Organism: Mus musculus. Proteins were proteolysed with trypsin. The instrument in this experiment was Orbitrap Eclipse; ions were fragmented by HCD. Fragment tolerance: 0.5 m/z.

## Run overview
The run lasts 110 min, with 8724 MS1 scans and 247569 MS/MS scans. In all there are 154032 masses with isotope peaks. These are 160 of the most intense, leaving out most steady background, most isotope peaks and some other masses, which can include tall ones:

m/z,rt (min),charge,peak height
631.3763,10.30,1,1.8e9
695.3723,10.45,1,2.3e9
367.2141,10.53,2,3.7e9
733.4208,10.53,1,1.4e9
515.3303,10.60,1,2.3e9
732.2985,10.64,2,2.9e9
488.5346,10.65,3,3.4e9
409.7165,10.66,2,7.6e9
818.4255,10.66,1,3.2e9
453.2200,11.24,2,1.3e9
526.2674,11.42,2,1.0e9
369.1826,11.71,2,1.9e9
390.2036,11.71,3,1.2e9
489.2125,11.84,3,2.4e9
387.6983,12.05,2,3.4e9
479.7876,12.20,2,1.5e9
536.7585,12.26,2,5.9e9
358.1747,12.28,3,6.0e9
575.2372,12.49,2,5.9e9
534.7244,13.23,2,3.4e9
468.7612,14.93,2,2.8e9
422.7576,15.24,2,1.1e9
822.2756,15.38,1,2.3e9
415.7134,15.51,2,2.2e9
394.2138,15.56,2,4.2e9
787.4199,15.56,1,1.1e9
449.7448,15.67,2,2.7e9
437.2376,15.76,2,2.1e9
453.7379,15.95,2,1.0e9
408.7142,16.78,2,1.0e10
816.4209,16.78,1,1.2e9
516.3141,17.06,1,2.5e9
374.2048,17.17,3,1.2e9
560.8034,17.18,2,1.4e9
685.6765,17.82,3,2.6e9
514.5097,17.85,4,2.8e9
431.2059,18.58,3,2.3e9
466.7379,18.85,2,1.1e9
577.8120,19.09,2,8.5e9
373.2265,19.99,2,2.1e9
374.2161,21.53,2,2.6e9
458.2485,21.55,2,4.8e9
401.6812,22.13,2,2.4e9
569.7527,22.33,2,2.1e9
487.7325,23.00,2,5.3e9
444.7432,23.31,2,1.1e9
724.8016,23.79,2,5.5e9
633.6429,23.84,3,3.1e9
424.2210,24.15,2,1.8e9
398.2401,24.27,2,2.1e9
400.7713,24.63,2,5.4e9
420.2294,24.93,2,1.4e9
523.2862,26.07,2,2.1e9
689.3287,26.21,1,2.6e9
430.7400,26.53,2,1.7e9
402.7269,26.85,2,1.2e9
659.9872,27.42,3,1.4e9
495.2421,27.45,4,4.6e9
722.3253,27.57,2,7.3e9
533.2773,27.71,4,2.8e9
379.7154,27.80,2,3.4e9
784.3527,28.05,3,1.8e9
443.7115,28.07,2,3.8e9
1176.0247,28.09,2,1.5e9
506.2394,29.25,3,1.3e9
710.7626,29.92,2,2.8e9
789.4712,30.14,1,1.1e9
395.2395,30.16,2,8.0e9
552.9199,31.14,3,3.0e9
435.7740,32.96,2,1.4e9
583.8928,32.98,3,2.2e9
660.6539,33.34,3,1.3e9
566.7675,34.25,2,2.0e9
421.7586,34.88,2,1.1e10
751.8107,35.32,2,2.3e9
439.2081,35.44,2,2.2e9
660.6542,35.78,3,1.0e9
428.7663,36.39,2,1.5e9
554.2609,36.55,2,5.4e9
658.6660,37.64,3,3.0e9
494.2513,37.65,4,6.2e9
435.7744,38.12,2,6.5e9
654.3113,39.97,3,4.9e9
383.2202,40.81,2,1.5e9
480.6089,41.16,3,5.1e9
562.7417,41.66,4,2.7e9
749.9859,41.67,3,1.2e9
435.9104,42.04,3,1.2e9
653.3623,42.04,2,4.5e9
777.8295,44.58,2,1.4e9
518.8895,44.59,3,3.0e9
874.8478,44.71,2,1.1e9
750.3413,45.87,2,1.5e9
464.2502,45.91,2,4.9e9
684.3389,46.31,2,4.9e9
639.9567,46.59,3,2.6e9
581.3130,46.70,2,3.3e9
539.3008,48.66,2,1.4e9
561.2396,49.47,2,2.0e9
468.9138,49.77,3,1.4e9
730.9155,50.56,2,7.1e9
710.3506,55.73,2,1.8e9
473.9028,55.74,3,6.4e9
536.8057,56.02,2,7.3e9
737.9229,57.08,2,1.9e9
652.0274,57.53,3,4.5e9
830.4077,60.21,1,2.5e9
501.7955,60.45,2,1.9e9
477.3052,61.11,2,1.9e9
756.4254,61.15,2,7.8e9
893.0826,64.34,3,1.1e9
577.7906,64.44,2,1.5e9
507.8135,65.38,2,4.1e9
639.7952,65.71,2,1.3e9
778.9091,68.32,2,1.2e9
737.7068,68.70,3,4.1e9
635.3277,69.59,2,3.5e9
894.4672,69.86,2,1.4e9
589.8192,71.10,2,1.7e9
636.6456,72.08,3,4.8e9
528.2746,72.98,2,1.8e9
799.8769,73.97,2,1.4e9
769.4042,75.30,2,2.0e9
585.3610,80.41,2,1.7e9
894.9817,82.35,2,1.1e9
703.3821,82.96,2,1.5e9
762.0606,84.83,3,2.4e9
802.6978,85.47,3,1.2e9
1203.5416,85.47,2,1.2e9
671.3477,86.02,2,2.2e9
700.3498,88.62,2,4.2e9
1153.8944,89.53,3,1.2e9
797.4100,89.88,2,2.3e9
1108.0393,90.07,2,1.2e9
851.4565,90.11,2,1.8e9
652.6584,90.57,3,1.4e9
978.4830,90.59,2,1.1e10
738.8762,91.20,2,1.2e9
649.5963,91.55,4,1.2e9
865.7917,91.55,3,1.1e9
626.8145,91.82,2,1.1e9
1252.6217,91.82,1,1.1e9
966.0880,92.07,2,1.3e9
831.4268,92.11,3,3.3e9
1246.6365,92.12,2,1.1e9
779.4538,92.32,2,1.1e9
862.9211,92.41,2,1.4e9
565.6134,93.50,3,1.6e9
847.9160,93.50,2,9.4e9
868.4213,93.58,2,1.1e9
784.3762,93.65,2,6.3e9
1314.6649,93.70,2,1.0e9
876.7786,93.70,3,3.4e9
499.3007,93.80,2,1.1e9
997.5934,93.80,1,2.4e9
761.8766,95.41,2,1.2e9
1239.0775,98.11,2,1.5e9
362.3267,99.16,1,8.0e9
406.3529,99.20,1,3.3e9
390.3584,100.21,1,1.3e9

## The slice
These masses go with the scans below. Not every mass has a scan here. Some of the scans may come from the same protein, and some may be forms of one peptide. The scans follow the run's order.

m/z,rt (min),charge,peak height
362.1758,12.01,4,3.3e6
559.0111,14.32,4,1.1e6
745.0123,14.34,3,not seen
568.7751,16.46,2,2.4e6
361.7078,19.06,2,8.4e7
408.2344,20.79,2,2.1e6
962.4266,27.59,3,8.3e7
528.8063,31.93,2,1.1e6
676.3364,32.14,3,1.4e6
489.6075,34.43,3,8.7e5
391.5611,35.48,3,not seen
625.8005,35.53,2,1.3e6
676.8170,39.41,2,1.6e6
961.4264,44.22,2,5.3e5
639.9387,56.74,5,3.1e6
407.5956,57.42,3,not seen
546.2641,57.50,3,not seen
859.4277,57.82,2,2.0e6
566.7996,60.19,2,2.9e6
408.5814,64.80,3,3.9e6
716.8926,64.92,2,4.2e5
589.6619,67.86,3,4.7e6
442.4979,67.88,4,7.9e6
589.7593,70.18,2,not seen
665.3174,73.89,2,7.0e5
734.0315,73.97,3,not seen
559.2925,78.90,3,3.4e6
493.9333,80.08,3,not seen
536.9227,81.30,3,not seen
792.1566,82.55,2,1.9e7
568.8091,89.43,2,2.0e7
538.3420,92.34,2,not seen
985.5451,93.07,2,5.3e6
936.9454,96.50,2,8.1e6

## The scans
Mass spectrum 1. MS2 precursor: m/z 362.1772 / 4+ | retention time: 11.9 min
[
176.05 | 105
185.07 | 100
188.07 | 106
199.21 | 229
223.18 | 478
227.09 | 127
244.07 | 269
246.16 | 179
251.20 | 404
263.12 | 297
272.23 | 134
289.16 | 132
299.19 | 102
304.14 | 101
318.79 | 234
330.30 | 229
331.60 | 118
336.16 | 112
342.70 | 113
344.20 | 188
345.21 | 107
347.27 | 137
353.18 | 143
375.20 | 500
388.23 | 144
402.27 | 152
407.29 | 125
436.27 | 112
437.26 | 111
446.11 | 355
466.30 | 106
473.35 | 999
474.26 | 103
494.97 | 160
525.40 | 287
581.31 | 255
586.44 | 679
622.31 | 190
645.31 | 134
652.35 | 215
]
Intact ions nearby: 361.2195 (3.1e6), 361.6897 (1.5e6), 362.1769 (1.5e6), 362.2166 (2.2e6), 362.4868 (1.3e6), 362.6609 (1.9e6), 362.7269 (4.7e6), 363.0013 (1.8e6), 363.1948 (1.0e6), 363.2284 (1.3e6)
What it could be:
1) DQLTPGDGHHVNR - 0.99
Interpreted peaks: 446.11 y8^2, 525.40 y4, 244.07 b2, 494.97 y9^2, 388.23 y3, 645.31 y5-NH3, 289.16 y2, 227.09 b2-NH3

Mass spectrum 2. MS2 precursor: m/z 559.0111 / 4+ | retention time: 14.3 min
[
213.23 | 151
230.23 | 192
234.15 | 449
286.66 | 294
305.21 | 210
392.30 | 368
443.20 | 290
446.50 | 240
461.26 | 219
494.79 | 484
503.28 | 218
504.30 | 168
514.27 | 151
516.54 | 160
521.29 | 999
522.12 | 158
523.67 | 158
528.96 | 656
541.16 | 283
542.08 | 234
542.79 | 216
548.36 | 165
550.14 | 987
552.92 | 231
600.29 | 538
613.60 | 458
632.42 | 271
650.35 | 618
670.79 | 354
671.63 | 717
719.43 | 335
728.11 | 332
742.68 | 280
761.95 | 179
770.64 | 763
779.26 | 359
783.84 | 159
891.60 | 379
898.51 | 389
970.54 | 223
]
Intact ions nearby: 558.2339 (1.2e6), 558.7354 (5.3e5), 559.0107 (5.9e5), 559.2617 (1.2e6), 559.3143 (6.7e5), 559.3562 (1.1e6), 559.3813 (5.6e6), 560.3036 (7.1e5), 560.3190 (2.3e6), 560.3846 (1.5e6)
What it could be:
1) ADRDAAAVKPTEN(deam)NEEESASK - 0.60
2) ADRDAAAVKPTENN(deam)EEESASK - 0.30
The peaks do not settle the modification site.
Interpreted peaks under the best match: 521.29 y5, 528.96 b15^3, 650.35 y6, 600.29 b6, 613.60 b12^2, 234.15 y2, 898.51 b9, 392.30 y4, 779.26 y7, 670.79 b13^2, 728.11 b14^2, 632.42 y6-H2O, 503.28 y5-H2O, 305.21 y3, 522.12 y5 iso1

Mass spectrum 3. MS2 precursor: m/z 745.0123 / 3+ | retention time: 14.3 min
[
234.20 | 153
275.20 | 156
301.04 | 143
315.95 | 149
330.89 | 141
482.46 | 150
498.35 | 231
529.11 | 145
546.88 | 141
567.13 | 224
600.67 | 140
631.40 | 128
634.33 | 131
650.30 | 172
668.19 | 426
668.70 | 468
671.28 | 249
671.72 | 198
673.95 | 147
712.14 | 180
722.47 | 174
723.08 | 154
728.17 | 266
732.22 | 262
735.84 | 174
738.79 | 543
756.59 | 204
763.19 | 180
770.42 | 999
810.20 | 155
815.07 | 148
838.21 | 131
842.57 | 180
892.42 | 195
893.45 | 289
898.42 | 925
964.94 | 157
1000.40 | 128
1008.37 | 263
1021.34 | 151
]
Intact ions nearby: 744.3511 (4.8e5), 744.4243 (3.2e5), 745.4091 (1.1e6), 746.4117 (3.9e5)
What it could be:
1) ADRDAAAVKPTEN(deam)NEEESASK - 0.85
2) ADRDAAAVKPTENN(deam)EEESASK - 0.10
The peaks do not settle the modification site.
Interpreted peaks under the best match: 770.42 b8, 898.42 b9, 668.70 y12^2, 893.45 y8, 728.17 b14^2, 1008.37 y9, 732.22 y13^2, 671.28 b7, 498.35 b10^2, 650.30 y6, 964.94 b18^2, 234.20 y2, 1000.40 b19^2

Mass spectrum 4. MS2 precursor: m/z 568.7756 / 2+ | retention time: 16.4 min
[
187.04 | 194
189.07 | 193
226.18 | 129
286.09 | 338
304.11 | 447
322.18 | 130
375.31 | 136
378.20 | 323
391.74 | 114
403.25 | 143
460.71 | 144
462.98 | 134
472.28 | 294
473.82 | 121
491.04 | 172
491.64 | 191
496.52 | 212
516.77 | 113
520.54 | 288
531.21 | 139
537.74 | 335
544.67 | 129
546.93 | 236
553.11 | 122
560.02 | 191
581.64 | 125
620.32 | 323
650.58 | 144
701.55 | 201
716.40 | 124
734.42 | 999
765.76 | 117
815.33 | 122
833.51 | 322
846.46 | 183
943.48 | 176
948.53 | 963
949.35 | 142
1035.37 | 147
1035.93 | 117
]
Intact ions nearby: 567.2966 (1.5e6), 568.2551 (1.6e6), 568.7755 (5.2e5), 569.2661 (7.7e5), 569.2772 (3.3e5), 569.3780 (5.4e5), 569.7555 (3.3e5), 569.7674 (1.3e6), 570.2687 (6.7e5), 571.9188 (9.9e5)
What it could be:
1) TSDVNEIGSSK - 0.99
Interpreted peaks: 734.42 y7, 948.53 y9, 304.11 b3, 286.09 b3-H2O, 620.32 y6, 378.20 y4, 833.51 y8, 189.07 b2, 560.02 precursor-H2O^2, 491.04 y5, 1035.37 y10, 403.25 b4, 949.35 y9 iso1, 375.31 a4, 716.40 y7-H2O, 815.33 y8-H2O

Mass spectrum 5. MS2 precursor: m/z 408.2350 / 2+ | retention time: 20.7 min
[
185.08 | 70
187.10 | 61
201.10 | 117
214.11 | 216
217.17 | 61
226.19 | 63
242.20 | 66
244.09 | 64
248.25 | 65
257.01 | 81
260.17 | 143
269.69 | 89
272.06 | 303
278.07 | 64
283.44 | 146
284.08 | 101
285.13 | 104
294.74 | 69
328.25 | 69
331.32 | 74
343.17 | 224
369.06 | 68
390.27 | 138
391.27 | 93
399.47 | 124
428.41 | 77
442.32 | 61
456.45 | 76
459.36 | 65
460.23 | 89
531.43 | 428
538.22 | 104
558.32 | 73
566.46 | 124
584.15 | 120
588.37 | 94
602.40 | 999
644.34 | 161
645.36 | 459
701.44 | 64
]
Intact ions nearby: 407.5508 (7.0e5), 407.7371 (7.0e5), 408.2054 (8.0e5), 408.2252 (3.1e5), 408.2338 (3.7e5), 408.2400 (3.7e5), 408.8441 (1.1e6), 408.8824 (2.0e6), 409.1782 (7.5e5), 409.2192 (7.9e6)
What it could be:
1) GGVAAEALK - 0.99
Interpreted peaks: 602.40 y6, 531.43 y5, 214.11 b3, 260.17 y2, 399.47 precursor-H2O^2, 538.22 b7-H2O, 285.13 b4, 460.23 y4, 331.32 y3, 328.25 a5, 242.20 y2-H2O, 701.44 y7, 442.32 y4-H2O

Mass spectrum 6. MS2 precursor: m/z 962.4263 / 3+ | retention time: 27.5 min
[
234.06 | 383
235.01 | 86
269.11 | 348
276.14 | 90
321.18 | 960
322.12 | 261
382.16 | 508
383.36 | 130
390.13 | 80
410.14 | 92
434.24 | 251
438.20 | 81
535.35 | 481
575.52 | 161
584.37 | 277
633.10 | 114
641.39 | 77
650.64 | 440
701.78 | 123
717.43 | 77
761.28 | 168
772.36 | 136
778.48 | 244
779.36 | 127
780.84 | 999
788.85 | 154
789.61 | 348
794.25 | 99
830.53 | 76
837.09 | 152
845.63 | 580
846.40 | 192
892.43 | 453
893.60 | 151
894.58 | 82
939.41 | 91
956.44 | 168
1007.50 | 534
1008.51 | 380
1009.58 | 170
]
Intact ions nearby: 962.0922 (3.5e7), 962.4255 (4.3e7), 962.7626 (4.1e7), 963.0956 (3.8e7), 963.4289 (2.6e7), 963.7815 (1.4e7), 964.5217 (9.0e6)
What it could be:
1) NASSSSDNWSHSQSSETIVSDGSTLSSK - 0.30
2) IEPGDM(ox)LLQVNDMNFENMSNDDAVR with an M+2 precursor - 0.10
Interpreted peaks under the best match: 321.18 y3, 535.35 y5, 234.06 y2, 434.24 y4, 956.44 precursor-H2O^3, 794.25 y8

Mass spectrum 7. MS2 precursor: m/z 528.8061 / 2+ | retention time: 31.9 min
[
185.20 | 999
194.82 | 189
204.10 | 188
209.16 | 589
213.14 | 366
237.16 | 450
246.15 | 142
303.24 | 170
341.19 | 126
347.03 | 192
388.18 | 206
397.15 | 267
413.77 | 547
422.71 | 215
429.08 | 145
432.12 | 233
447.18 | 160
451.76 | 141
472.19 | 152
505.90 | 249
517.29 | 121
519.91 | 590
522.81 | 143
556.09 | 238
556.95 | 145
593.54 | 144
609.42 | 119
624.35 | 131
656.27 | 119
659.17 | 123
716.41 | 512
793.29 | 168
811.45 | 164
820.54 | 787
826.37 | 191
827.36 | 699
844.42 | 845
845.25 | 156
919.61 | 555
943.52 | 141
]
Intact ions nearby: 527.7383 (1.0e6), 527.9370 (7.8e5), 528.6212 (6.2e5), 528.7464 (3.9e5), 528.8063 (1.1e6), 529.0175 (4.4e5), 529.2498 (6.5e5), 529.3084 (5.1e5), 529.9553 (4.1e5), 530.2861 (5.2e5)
What it could be:
1) LVQGNLEVGK - 0.99
Interpreted peaks: 185.20 a2, 844.42 y8, 827.36 y8-NH3, 519.91 precursor-H2O^2, 716.41 y7, 213.14 b2, 432.12 y4, 422.71 y8^2, 204.10 y2, 303.24 y3, 845.25 y8 iso1, 472.19 y9^2, 943.52 y9, 341.19 b3

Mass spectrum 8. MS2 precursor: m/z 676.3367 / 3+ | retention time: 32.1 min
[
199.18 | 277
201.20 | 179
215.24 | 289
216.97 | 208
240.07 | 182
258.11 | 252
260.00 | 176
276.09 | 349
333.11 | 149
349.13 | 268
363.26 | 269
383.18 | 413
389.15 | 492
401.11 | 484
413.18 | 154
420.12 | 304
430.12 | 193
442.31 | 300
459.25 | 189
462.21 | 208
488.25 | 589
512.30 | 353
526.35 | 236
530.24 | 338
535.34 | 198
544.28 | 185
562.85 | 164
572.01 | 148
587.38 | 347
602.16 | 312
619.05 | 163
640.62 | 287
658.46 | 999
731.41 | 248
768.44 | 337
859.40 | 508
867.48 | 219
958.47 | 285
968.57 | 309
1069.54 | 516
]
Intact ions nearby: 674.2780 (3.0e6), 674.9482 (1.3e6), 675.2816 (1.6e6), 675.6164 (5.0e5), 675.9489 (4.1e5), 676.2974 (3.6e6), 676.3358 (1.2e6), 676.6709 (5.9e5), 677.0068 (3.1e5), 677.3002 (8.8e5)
What it could be:
1) RDAVC(cam)EQVTTVNQEIHK - 0.99
Interpreted peaks: 1069.54 y9, 859.40 b7, 530.24 b9^2, 768.44 y6, 602.16 b5, 968.57 y8, 442.31 b4, 958.47 b8, 199.18 y3^2, 731.41 b6, 526.35 y4, 867.48 y7, 535.34 y9^2, 430.12 b7^2, 572.01 b10-H2O^2

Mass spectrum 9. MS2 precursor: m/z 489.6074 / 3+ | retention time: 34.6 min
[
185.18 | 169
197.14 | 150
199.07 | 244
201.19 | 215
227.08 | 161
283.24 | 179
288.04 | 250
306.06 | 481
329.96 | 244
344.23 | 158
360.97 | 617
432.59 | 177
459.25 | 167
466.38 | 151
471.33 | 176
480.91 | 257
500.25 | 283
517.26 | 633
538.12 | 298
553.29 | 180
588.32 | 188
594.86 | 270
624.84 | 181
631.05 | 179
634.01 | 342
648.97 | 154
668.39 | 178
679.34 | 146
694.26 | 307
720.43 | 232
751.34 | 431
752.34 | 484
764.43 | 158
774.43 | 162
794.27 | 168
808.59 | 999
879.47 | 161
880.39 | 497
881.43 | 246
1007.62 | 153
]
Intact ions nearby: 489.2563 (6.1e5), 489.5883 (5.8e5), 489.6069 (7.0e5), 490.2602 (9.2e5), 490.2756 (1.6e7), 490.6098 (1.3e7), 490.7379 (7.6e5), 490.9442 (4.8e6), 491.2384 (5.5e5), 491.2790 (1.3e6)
What it could be:
1) SLVGHTVGGAAGVVSR - 0.99
Interpreted peaks: 808.59 b9, 517.26 y5, 360.97 y3, 751.34 b8, 634.01 y14^2, 694.26 b7, 500.25 y5-NH3, 201.19 b2, 588.32 y6, 624.84 y14-H2O^2, 879.47 b10, 344.23 y3-NH3, 1007.62 b12

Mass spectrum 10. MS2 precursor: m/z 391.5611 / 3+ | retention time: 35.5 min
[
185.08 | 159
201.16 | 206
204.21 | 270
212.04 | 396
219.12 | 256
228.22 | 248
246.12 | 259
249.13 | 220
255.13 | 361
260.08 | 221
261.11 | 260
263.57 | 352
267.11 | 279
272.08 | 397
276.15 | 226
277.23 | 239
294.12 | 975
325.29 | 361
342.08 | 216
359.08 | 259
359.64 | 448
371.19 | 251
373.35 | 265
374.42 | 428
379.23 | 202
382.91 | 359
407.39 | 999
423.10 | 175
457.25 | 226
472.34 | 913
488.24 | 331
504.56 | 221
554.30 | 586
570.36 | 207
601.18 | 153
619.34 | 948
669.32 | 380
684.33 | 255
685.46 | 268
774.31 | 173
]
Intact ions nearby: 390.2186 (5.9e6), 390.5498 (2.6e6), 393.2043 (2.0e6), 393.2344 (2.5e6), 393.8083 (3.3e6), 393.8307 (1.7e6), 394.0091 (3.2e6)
What it could be:
1) RHLFFTVPR - 0.99
Interpreted peaks: 294.12 b2, 619.34 y5, 472.34 y4, 554.30 b4, 272.08 y2, 204.21 b3^2, 371.19 y3, 276.15 b2-H2O, 379.23 a3

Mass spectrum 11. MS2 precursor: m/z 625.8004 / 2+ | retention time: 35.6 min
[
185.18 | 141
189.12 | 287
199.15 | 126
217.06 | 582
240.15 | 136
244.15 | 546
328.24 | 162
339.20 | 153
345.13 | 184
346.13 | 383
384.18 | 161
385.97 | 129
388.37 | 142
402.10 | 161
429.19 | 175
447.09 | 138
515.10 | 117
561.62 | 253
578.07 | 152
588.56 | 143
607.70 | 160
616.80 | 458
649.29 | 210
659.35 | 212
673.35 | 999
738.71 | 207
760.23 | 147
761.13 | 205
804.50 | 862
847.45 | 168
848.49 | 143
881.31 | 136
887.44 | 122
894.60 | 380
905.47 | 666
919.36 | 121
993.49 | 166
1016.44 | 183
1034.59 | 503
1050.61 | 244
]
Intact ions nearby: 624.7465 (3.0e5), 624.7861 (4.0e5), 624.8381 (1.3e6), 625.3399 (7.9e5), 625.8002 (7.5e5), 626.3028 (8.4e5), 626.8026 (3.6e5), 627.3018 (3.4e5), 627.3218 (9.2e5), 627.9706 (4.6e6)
What it could be:
1) TDETMGTLGTPK - 0.99
Interpreted peaks: 673.35 y7, 804.50 y8, 905.47 y9, 217.06 b2, 244.15 y2, 1034.59 y10, 616.80 precursor-H2O^2, 346.13 b3, 189.12 a2, 345.13 y3, 1016.44 y10-H2O, 429.19 b4-H2O, 384.18 y4-H2O, 402.10 y4, 578.07 b5, 447.09 b4, 199.15 b2-H2O, 887.44 y9-H2O, 515.10 y5

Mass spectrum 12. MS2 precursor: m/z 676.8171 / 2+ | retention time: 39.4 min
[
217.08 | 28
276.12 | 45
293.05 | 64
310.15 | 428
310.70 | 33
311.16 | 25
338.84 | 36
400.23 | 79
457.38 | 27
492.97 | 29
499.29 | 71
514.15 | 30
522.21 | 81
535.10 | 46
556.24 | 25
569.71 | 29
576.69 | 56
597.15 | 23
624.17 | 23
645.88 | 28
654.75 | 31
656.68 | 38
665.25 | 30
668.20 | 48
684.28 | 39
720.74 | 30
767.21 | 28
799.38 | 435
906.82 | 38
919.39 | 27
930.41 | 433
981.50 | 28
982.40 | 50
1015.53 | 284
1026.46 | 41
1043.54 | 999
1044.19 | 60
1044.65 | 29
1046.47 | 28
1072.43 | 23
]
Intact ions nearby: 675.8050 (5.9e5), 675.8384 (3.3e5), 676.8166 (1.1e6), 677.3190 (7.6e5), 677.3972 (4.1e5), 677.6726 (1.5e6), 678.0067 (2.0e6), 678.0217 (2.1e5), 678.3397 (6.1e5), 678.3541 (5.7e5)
What it could be:
1) RNVEGQDMLYQ - 0.99
Interpreted peaks: 1043.54 b9, 799.38 b7, 930.41 b8, 310.15 y2, 1015.53 a9, 522.21 b9^2, 499.29 b4, 293.05 y2-NH3, 1026.46 b9-NH3, 684.28 b6, 556.24 b5

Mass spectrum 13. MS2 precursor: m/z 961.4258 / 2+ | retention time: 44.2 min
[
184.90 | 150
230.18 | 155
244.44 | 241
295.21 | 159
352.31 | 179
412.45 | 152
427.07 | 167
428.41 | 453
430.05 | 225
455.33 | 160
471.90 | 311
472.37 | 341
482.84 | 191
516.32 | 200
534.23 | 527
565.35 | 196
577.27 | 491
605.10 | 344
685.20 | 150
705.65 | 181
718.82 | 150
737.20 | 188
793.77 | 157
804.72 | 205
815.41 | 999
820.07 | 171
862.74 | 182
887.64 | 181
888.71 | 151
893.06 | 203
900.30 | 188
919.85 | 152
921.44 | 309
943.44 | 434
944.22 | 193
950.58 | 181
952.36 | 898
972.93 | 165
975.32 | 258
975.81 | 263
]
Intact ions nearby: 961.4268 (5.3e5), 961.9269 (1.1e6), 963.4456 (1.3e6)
What it could be:
1) QTSDGLSEEC(cam)PLAGESGGK - 0.90
Interpreted peaks: 815.41 y9, 952.36 precursor-H2O^2, 534.23 y6, 605.10 y7, 975.32 y10, 516.32 y6-H2O, 230.18 b2

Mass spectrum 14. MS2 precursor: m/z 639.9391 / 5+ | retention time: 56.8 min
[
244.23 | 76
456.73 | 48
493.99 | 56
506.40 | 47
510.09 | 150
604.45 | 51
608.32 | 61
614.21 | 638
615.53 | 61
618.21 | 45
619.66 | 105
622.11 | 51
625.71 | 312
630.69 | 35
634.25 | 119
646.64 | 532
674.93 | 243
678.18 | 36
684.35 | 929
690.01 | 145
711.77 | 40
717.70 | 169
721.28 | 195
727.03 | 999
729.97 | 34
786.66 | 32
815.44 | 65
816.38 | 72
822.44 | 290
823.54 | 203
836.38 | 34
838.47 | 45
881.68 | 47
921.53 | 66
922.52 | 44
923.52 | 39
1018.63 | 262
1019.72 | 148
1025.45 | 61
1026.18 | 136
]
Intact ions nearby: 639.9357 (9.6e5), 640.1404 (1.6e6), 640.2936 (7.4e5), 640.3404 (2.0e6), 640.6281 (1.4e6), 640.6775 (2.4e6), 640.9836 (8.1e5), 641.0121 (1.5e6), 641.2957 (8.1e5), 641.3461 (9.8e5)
What it could be:
1) AGR(me)GETTKPEEGTERPEPIQPVTLNLSFK - 0.20
2) AGRGETTK(me)PEEGTERPEPIQPVTLNLSFK - 0.15
The peaks do not settle the modification site.
Interpreted peaks under the best match: 727.03 b20^3, 684.35 b19^3, 614.21 b17^3 or b12^2, 646.64 b18^3, 822.44 y7, 1018.63 y9, 510.09 y9^2, 1019.72 y9 iso1, 921.53 y8, 815.44 b8, 608.32 y5, 1025.45 b19^2, 456.73 b9^2, 922.52 y8 iso1

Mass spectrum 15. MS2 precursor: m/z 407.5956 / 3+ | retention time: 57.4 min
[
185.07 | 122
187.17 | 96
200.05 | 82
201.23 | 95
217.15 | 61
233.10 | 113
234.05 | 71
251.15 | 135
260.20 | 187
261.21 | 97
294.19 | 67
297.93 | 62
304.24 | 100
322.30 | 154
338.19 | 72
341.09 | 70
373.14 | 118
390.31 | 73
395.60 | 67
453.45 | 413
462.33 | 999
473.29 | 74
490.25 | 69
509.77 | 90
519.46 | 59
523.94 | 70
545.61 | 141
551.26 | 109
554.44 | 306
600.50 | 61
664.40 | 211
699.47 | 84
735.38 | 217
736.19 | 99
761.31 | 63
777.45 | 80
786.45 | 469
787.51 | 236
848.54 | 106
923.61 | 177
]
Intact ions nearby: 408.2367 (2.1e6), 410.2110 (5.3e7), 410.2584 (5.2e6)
What it could be:
1) IAIHSVNLLLK - 0.99
Interpreted peaks: 462.33 y8^2, 786.45 y7, 453.45 y8-H2O^2, 554.44 y10^2, 787.51 y7 iso1, 735.38 b7, 260.20 y2, 923.61 y8, 185.07 b2, 373.14 y3, 848.54 b8, 736.19 b7 iso1, 187.17 y3^2, 509.77 y9-H2O^2, 699.47 y6, 600.50 y5

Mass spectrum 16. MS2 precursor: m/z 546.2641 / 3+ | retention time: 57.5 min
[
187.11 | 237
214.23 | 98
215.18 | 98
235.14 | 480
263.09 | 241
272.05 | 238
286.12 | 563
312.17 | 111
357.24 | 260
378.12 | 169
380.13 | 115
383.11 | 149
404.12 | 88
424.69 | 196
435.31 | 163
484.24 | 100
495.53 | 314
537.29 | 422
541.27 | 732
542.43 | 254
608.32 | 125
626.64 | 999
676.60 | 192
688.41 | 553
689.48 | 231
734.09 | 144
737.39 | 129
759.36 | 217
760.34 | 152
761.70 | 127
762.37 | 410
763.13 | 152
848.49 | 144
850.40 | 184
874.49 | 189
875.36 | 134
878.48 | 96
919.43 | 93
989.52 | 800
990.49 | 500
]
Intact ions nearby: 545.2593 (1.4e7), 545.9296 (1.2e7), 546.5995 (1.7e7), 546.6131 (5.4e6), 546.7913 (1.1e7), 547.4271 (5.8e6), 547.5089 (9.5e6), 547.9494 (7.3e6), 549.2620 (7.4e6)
What it could be:
1) ADDAPAM(ox)AAGFPFALR - 0.60
Interpreted peaks: 541.27 b6, 688.41 b7, 542.43 b6 iso1, 187.11 b2, 689.48 b7 iso1, 759.36 b8, 435.31 b10-H2O^2, 380.13 b8^2, 878.48 y8

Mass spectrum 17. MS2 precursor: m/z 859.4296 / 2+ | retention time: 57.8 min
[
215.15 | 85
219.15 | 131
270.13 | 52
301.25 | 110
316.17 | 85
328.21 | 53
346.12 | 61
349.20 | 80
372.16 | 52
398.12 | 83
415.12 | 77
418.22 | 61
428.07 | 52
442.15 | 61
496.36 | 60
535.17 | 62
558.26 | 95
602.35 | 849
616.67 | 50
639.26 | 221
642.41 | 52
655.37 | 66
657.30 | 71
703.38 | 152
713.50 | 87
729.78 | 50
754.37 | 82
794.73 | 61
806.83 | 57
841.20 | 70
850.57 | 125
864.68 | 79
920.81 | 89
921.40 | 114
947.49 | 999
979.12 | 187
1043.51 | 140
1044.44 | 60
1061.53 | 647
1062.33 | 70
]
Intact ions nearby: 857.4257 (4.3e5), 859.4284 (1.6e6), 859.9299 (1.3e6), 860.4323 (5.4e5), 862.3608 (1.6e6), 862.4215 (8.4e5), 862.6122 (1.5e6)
What it could be:
1) EISGGNVNPFTPGVSSR - 0.99
Interpreted peaks: 947.49 y9, 602.35 y6, 1061.53 y10, 639.26 b7-H2O, 703.38 y7, 1043.51 y10-H2O, 558.26 b6, 215.15 a2, 754.37 b8-NH3, 349.20 y3, 657.30 b7, 1062.33 y10 iso1

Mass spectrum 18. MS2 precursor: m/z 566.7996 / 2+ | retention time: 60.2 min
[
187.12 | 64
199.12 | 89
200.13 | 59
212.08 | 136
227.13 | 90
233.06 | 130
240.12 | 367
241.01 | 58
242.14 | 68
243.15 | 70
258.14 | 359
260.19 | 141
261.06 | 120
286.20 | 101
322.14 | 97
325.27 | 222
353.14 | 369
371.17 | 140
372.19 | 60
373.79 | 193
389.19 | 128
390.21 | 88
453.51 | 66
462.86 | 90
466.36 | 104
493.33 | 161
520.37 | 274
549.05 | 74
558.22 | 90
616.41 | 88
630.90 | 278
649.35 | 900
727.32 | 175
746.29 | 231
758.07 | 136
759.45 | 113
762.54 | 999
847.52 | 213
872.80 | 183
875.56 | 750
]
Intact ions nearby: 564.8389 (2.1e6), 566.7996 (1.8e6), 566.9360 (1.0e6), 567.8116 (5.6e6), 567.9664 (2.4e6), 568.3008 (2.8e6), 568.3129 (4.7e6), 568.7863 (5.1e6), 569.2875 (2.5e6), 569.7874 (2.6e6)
What it could be:
1) EQIIEMELK - 0.99
Interpreted peaks: 762.54 y6, 649.35 y5, 875.56 y7, 353.14 b3-H2O, 240.12 b2-H2O, 258.14 b2, 520.37 y4, 325.27 y5^2, 727.32 b6-NH3, 260.19 y2, 371.17 b3, 389.19 y3, 466.36 b4-H2O, 243.15 y2-NH3, 242.14 y2-H2O

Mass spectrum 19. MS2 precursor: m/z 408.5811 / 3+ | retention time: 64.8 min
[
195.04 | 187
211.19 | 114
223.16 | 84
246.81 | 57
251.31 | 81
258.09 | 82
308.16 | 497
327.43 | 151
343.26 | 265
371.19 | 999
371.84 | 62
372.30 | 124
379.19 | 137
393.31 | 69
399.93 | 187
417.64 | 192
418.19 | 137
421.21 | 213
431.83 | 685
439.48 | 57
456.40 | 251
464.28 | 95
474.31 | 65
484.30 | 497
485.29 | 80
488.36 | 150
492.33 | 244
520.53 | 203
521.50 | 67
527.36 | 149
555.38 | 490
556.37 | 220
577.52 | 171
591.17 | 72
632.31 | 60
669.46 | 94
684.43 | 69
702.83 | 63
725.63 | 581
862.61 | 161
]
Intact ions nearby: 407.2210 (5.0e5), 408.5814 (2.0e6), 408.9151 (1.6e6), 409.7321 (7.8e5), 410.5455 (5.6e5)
What it could be:
1) RTIIALGHLVM - 0.99
Interpreted peaks: 371.19 b3 or y7^2, 431.83 b8^2, 725.63 b7, 555.38 b5, 343.26 a3, 456.40 a4, 862.61 b8, 488.36 b9^2, 669.46 y6, 258.09 b2

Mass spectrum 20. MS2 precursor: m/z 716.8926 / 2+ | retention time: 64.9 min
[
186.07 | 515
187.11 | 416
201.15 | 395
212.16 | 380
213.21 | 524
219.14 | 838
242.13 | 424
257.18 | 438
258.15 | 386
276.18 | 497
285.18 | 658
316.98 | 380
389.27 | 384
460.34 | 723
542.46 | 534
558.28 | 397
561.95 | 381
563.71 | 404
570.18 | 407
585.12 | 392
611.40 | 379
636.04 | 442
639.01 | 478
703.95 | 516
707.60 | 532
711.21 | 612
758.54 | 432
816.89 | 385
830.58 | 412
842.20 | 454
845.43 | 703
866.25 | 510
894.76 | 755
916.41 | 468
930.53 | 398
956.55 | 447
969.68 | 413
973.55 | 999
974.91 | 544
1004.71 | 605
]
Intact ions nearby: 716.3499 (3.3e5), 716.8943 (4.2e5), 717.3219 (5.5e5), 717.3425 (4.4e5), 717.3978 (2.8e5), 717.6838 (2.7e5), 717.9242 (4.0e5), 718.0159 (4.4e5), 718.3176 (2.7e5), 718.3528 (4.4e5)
What it could be:
1) AFLQQSGLQALEK - 0.99
Interpreted peaks: 973.55 y9, 219.14 b2, 460.34 y4, 845.43 y8 or b8, 276.18 y2, 758.54 y7, 201.15 b2-H2O, 389.27 y3

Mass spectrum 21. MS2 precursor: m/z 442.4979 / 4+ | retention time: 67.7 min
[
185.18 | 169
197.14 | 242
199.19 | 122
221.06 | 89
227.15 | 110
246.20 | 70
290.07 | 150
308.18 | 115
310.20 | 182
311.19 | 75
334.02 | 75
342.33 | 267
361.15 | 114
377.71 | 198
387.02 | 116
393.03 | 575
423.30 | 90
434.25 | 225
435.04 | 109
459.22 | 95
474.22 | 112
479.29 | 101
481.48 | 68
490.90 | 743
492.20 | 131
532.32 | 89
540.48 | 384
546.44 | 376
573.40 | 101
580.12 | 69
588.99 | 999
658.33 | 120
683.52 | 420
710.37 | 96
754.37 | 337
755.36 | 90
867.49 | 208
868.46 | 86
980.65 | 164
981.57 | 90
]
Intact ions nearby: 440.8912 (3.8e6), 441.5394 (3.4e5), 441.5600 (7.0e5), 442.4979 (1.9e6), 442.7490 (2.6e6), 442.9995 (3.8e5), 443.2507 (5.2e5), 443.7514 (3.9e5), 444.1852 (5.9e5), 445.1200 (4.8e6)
What it could be:
1) ALYGSVPVLLAHSFHR - 0.99
Interpreted peaks: 588.99 y10^2, 490.90 y8^2, 393.03 y10^3, 683.52 y5, 540.48 y9^2, 546.44 y4, 754.37 y6, 342.33 y5^2, 434.25 y7^2, 867.49 y7, 377.71 y6^2, 185.18 b2, 980.65 y8, 492.20 b5, 474.22 b5-H2O or y13^3, 573.40 b6-H2O, 710.37 y13^2, 459.22 y3, 981.57 y8 iso1, 755.36 y6 iso1, 868.46 y7 iso1, 580.12 y10-H2O^2

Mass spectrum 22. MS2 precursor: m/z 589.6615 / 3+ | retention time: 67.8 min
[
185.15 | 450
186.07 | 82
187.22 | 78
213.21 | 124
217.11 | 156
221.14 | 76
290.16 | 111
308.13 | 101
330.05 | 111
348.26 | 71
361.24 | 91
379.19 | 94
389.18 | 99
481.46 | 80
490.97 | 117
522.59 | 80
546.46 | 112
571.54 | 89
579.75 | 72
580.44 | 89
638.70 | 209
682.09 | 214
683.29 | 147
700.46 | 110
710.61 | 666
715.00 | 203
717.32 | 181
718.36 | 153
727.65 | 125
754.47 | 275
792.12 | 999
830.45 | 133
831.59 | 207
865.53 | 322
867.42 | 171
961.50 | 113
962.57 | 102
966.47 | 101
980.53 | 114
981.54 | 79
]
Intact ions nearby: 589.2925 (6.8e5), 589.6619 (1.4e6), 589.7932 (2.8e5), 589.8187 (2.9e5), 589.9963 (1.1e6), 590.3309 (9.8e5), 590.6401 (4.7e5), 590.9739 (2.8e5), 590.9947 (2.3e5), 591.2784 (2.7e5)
The same neutral mass as scan 21, at another charge and at about the same time. The peaks in common include scan 21's b2, y5, y6, y7, y8, y8^2 and y13^2.
What it could be:
1) ALYGSVPVLLAHSFHR - 0.99
Interpreted peaks: 792.12 y14^2, 710.61 y13^2, 185.15 b2, 754.47 y6, 682.09 y12^2, 638.70 y11^2, 867.42 y7, 683.29 y5, 490.97 y8^2, 980.53 y8, 981.54 y8 iso1, 579.75 y10-H2O^2, 348.26 b3

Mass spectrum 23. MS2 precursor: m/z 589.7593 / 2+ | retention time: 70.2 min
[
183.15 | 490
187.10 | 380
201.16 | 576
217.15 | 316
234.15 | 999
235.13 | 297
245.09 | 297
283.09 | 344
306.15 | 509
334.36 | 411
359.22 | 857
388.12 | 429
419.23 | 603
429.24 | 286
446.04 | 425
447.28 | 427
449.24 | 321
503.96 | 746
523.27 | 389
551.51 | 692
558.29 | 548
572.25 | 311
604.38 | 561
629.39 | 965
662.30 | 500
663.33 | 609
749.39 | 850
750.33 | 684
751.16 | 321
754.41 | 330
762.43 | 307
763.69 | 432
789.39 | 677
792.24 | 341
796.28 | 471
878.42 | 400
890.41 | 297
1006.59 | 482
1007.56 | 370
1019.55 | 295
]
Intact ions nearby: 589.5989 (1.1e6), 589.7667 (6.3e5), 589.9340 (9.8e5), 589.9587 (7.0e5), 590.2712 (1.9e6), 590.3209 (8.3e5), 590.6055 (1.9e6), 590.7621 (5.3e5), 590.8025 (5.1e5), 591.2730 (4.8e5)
What it could be:
1) GEDKM(ox)DGAPSR - 0.90
Interpreted peaks: 359.22 y3, 749.39 y7, 187.10 b2, 245.09 y2-NH3

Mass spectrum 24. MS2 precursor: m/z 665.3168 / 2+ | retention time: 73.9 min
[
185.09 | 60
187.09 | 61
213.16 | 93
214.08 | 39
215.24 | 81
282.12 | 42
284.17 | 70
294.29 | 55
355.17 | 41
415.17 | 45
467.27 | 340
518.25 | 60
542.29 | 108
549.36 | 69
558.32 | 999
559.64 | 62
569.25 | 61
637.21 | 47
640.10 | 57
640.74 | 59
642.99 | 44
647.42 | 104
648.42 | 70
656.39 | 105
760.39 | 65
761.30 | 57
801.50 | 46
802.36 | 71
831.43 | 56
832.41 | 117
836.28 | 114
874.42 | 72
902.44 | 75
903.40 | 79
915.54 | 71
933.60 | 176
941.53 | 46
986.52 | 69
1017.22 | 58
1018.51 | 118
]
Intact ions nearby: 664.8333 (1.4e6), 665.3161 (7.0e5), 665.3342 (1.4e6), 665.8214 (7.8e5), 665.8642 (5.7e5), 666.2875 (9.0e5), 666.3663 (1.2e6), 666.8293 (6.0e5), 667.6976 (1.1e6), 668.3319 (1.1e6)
What it could be:
1) (pyro)-QAVDPPVASFC(cam)R - 0.90
Interpreted peaks: 467.27 y8^2, 933.60 y8, 836.28 y7, 656.39 precursor-H2O^2, 915.54 y8-H2O, 569.25 y4, 640.10 y5, 831.43 b9-NH3, 282.12 b3

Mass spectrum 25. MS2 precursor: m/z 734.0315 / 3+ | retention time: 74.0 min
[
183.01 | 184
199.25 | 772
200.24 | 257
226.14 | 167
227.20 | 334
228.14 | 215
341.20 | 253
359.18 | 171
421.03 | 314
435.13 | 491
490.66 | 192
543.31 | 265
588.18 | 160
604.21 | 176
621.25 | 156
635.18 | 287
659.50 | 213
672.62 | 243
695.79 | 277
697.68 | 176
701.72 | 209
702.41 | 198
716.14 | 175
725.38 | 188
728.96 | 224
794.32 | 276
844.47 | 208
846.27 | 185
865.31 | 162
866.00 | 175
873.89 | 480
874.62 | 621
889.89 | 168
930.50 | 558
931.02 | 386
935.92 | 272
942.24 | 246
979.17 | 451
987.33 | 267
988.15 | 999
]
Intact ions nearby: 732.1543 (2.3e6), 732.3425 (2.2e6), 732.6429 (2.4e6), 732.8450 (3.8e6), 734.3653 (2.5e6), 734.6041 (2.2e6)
What it could be:
1) IINLC(cam)ENSDQAHFDLALAR - 0.99
Interpreted peaks: 199.25 a2, 930.50 y16^2, 873.89 y15^2, 227.20 b2, 794.32 y14^2, 987.33 y17^2, 543.31 y5, 341.20 b3, 942.24 y8, 672.62 y12^2, 725.38 b6-H2O, 359.18 y3

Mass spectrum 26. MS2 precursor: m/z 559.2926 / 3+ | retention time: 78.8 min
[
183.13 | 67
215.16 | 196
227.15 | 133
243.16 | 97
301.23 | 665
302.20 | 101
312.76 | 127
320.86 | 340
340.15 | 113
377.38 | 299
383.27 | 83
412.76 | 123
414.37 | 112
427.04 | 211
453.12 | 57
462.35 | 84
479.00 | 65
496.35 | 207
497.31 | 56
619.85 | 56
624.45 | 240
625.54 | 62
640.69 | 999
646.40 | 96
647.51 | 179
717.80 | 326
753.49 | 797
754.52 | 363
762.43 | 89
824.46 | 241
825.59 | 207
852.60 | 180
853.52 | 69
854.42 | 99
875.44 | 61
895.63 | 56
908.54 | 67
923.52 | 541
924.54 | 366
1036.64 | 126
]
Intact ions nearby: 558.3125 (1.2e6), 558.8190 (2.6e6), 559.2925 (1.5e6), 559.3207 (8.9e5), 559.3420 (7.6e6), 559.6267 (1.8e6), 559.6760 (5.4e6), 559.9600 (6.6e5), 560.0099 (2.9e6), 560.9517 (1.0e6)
What it could be: no confident match

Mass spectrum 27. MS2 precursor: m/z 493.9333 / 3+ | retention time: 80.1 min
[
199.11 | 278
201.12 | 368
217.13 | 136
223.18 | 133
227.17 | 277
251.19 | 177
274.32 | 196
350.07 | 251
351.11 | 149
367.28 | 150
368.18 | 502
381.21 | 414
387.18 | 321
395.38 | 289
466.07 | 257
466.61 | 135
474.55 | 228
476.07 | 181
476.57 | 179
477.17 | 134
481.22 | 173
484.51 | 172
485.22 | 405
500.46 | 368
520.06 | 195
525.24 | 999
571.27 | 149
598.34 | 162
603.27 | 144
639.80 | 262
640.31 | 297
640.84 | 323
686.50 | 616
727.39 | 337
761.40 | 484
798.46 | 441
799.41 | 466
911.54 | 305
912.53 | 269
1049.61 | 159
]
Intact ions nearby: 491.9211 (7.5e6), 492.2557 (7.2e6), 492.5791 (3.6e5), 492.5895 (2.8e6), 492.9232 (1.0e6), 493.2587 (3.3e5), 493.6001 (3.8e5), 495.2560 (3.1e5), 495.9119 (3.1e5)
What it could be:
1) SLMVHIAEIYFR with an M+1 precursor - 0.99
Interpreted peaks: 525.24 y8^2, 798.46 y6, 485.22 y3, 201.12 b2, 727.39 y5, 911.54 y7, 640.31 y10^2, 598.34 y4

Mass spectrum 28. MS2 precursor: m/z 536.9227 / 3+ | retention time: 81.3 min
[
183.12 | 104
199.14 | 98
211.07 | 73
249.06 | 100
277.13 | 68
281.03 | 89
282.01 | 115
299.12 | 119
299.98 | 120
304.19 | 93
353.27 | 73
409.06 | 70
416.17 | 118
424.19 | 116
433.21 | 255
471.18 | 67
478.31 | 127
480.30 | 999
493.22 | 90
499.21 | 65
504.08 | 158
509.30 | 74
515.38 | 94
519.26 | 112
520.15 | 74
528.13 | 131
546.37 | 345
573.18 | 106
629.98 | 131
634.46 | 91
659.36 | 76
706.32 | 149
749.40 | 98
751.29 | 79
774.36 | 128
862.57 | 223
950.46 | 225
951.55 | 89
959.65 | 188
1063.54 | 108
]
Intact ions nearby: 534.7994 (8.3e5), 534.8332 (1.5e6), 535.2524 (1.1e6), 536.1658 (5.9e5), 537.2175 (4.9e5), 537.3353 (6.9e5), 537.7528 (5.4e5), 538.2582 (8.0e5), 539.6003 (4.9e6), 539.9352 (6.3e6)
What it could be:
1) KWDEFEDLLEER - 0.99
Interpreted peaks: 546.37 y4, 433.21 y3, 950.46 b7, 706.32 b5, 774.36 y6, 416.17 y3-NH3, 1063.54 b8, 304.19 y2, 951.55 b7 iso1, 659.36 y5

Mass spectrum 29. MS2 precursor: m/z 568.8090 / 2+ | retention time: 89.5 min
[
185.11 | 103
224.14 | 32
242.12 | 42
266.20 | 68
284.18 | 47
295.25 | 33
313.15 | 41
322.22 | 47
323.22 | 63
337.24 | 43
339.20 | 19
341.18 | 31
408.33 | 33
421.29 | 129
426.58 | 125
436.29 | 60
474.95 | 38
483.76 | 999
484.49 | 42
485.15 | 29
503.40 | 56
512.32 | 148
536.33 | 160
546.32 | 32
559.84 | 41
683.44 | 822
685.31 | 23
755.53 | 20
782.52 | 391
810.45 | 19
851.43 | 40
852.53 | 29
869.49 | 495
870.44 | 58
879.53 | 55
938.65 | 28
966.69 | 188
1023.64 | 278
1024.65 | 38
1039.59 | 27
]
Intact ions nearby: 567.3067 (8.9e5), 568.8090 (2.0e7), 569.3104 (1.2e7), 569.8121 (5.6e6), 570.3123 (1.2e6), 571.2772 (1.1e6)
What it could be:
1) LGPSVFDVFR - 0.99
Interpreted peaks: 483.76 y8^2, 683.44 y5, 869.49 y7, 782.52 y6, 1023.64 y9, 966.69 y8, 536.33 y4, 512.32 y9^2, 421.29 y3, 426.58 y7-H2O^2, 436.29 b5-H2O, 870.44 y7 iso1, 322.22 y2, 337.24 b4-H2O, 559.84 precursor-H2O^2, 851.43 y7-H2O, 1024.65 y9 iso1

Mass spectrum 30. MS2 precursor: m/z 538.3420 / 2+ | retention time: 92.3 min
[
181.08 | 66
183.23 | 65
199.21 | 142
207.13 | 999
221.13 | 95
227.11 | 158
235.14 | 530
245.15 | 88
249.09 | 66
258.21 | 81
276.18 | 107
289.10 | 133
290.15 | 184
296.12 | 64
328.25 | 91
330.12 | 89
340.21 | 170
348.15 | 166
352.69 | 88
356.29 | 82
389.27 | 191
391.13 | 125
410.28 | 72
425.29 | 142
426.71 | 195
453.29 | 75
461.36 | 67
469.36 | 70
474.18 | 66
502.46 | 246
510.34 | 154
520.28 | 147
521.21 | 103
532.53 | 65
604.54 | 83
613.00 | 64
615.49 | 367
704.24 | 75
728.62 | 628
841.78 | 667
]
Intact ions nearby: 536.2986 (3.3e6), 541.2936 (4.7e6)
What it could be:
1) VTFLIIVALS - 0.98
Interpreted peaks: 728.62 y7, 615.49 y6, 502.46 y5, 389.27 y4, 290.15 y3, 348.15 b3, 330.12 b3-H2O, 461.36 b4, 183.23 b2-H2O

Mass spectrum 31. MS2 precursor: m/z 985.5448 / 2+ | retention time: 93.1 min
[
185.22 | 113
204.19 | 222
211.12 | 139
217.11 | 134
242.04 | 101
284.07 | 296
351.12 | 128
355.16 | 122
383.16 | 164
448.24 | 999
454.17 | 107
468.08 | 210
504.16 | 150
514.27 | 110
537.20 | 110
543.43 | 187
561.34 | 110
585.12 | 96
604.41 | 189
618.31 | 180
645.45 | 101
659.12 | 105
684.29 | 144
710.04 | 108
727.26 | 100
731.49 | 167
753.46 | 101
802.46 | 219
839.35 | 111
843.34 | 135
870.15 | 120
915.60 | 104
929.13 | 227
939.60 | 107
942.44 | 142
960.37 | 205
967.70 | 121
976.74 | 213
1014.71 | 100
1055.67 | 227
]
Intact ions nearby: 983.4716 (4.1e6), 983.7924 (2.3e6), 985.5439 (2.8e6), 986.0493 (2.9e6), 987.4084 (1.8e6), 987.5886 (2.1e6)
What it could be:
1) LPGEVTETEVIALGLPFGK - 0.99
Interpreted peaks: 448.24 y4, 929.13 y18^2, 1055.67 b10, 204.19 y2, 802.46 y8, 976.74 precursor-H2O^2, 543.43 y5-H2O, 618.31 y6, 731.49 y7, 211.12 b2, 351.12 y3, 561.34 y5, 915.60 y9, 1014.71 y10

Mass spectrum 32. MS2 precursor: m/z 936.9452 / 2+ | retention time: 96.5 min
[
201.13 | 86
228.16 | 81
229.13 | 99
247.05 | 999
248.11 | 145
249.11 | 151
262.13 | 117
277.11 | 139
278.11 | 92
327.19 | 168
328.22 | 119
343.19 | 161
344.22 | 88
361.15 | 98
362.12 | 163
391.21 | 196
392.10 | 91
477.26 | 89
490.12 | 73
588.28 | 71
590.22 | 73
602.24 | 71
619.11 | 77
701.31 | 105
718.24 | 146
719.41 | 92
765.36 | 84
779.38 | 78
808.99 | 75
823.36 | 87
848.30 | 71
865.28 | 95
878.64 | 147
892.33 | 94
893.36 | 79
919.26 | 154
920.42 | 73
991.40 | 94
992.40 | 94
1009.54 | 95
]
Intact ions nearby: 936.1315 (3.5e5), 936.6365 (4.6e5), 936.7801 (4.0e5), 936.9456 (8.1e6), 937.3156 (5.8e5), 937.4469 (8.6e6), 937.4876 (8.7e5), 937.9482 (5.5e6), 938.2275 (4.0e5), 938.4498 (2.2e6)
What it could be:
1) LYNLDVFQYELNNPM - 0.99
Interpreted peaks: 247.05 y2, 391.21 b3, 343.19 y3-H2O, 249.11 a2, 718.24 b6, 277.11 b2, 701.31 b6-NH3, 361.15 y3, 865.28 b7, 991.40 y8-NH3, 602.24 b5-NH3, 848.30 b7-NH3, 588.28 y5

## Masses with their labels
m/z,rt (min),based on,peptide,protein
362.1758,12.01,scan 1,DQLTPGDGHHVNR,Hspa13
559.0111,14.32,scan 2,ADRDAAAVKPTEN(deam)NEEESASK (site uncertain),Eif5b
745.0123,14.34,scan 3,ADRDAAAVKPTEN(deam)NEEESASK (site uncertain),Eif5b
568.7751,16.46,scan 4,TSDVNEIGSSK,Aftph
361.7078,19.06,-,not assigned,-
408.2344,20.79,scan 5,GGVAAEALK,Mrpl54
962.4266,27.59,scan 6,NASSSSDNWSHSQSSETIVSDGSTLSSK (only a guess),-
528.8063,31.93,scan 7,LVQGNLEVGK,Vill
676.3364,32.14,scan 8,RDAVC(cam)EQVTTVNQEIHK,Nuf2
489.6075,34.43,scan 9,SLVGHTVGGAAGVVSR,Vps13c
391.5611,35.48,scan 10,RHLFFTVPR,Trrap
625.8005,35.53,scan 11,TDETMGTLGTPK,Aftph
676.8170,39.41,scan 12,RNVEGQDMLYQ,Ap2b1 (or a close relative)
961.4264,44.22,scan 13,QTSDGLSEEC(cam)PLAGESGGK,Aftph
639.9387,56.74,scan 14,AGR(me)GETTKPEEGTERPEPIQPVTLNLSFK (only a guess),"Eefsec, if the peptide is right"
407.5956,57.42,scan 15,IAIHSVNLLLK,Vps13c
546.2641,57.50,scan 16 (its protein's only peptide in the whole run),ADDAPAM(ox)AAGFPFALR (uncertain),"Cebpb, if the peptide is right (rests on one peptide)"
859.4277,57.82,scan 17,EISGGNVNPFTPGVSSR,Heatr5b
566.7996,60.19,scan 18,EQIIEMELK,Gcn1
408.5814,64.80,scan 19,RTIIALGHLVM,Cand1
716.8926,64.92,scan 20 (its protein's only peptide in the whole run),AFLQQSGLQALEK,Tmco6 (rests on one peptide)
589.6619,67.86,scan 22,ALYGSVPVLLAHSFHR,Ganab
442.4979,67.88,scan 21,ALYGSVPVLLAHSFHR,Ganab
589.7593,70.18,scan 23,GEDKM(ox)DGAPSR,Ptbp2
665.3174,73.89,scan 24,(pyro)-QAVDPPVASFC(cam)R,Nol6
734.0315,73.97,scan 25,IINLC(cam)ENSDQAHFDLALAR,Heatr5b
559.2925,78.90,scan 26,not assigned,-
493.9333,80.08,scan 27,SLMVHIAEIYFR with an M+1 precursor,Ncapg2
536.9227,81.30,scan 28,KWDEFEDLLEER,Gnpat
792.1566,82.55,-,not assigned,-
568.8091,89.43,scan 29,LGPSVFDVFR,Ganab
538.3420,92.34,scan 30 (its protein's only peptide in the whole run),VTFLIIVALS,Sirpb1c (rests on one peptide)
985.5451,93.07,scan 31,LPGEVTETEVIALGLPFGK,Ptbp2
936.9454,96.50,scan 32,LYNLDVFQYELNNPM,Ganab

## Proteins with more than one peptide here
- Scans 4, 11 and 13: 3 peptides of Aftiphilin (Aftph, Q80WT5). These scans cover residues 374-384, 500-518 and 604-615 of its 931 residues.
- Scans 9 and 15: 2 peptides of Intermembrane lipid transfer protein VPS13C (Vps13c, Q8BX70). These scans cover residues 3351-3361 and 3460-3475 of its 3748 residues.
- Scans 17 and 25: 2 peptides of HEAT repeat-containing protein 5B (Heatr5b, Q8C547). These scans cover residues 1116-1132 and 1258-1276 of its 2070 residues.
- Scans 21, 22, 29 and 32: 3 peptides of Neutral alpha-glucosidase AB (Ganab, Q8BHN3). These scans cover residues 279-309 and 368-377 of its 944 residues.
- Scans 23 and 31: 2 peptides of Polypyrimidine tract-binding protein 2 (Ptbp2, Q91Z31). These scans cover residues 49-59 and 66-84 of its 531 residues.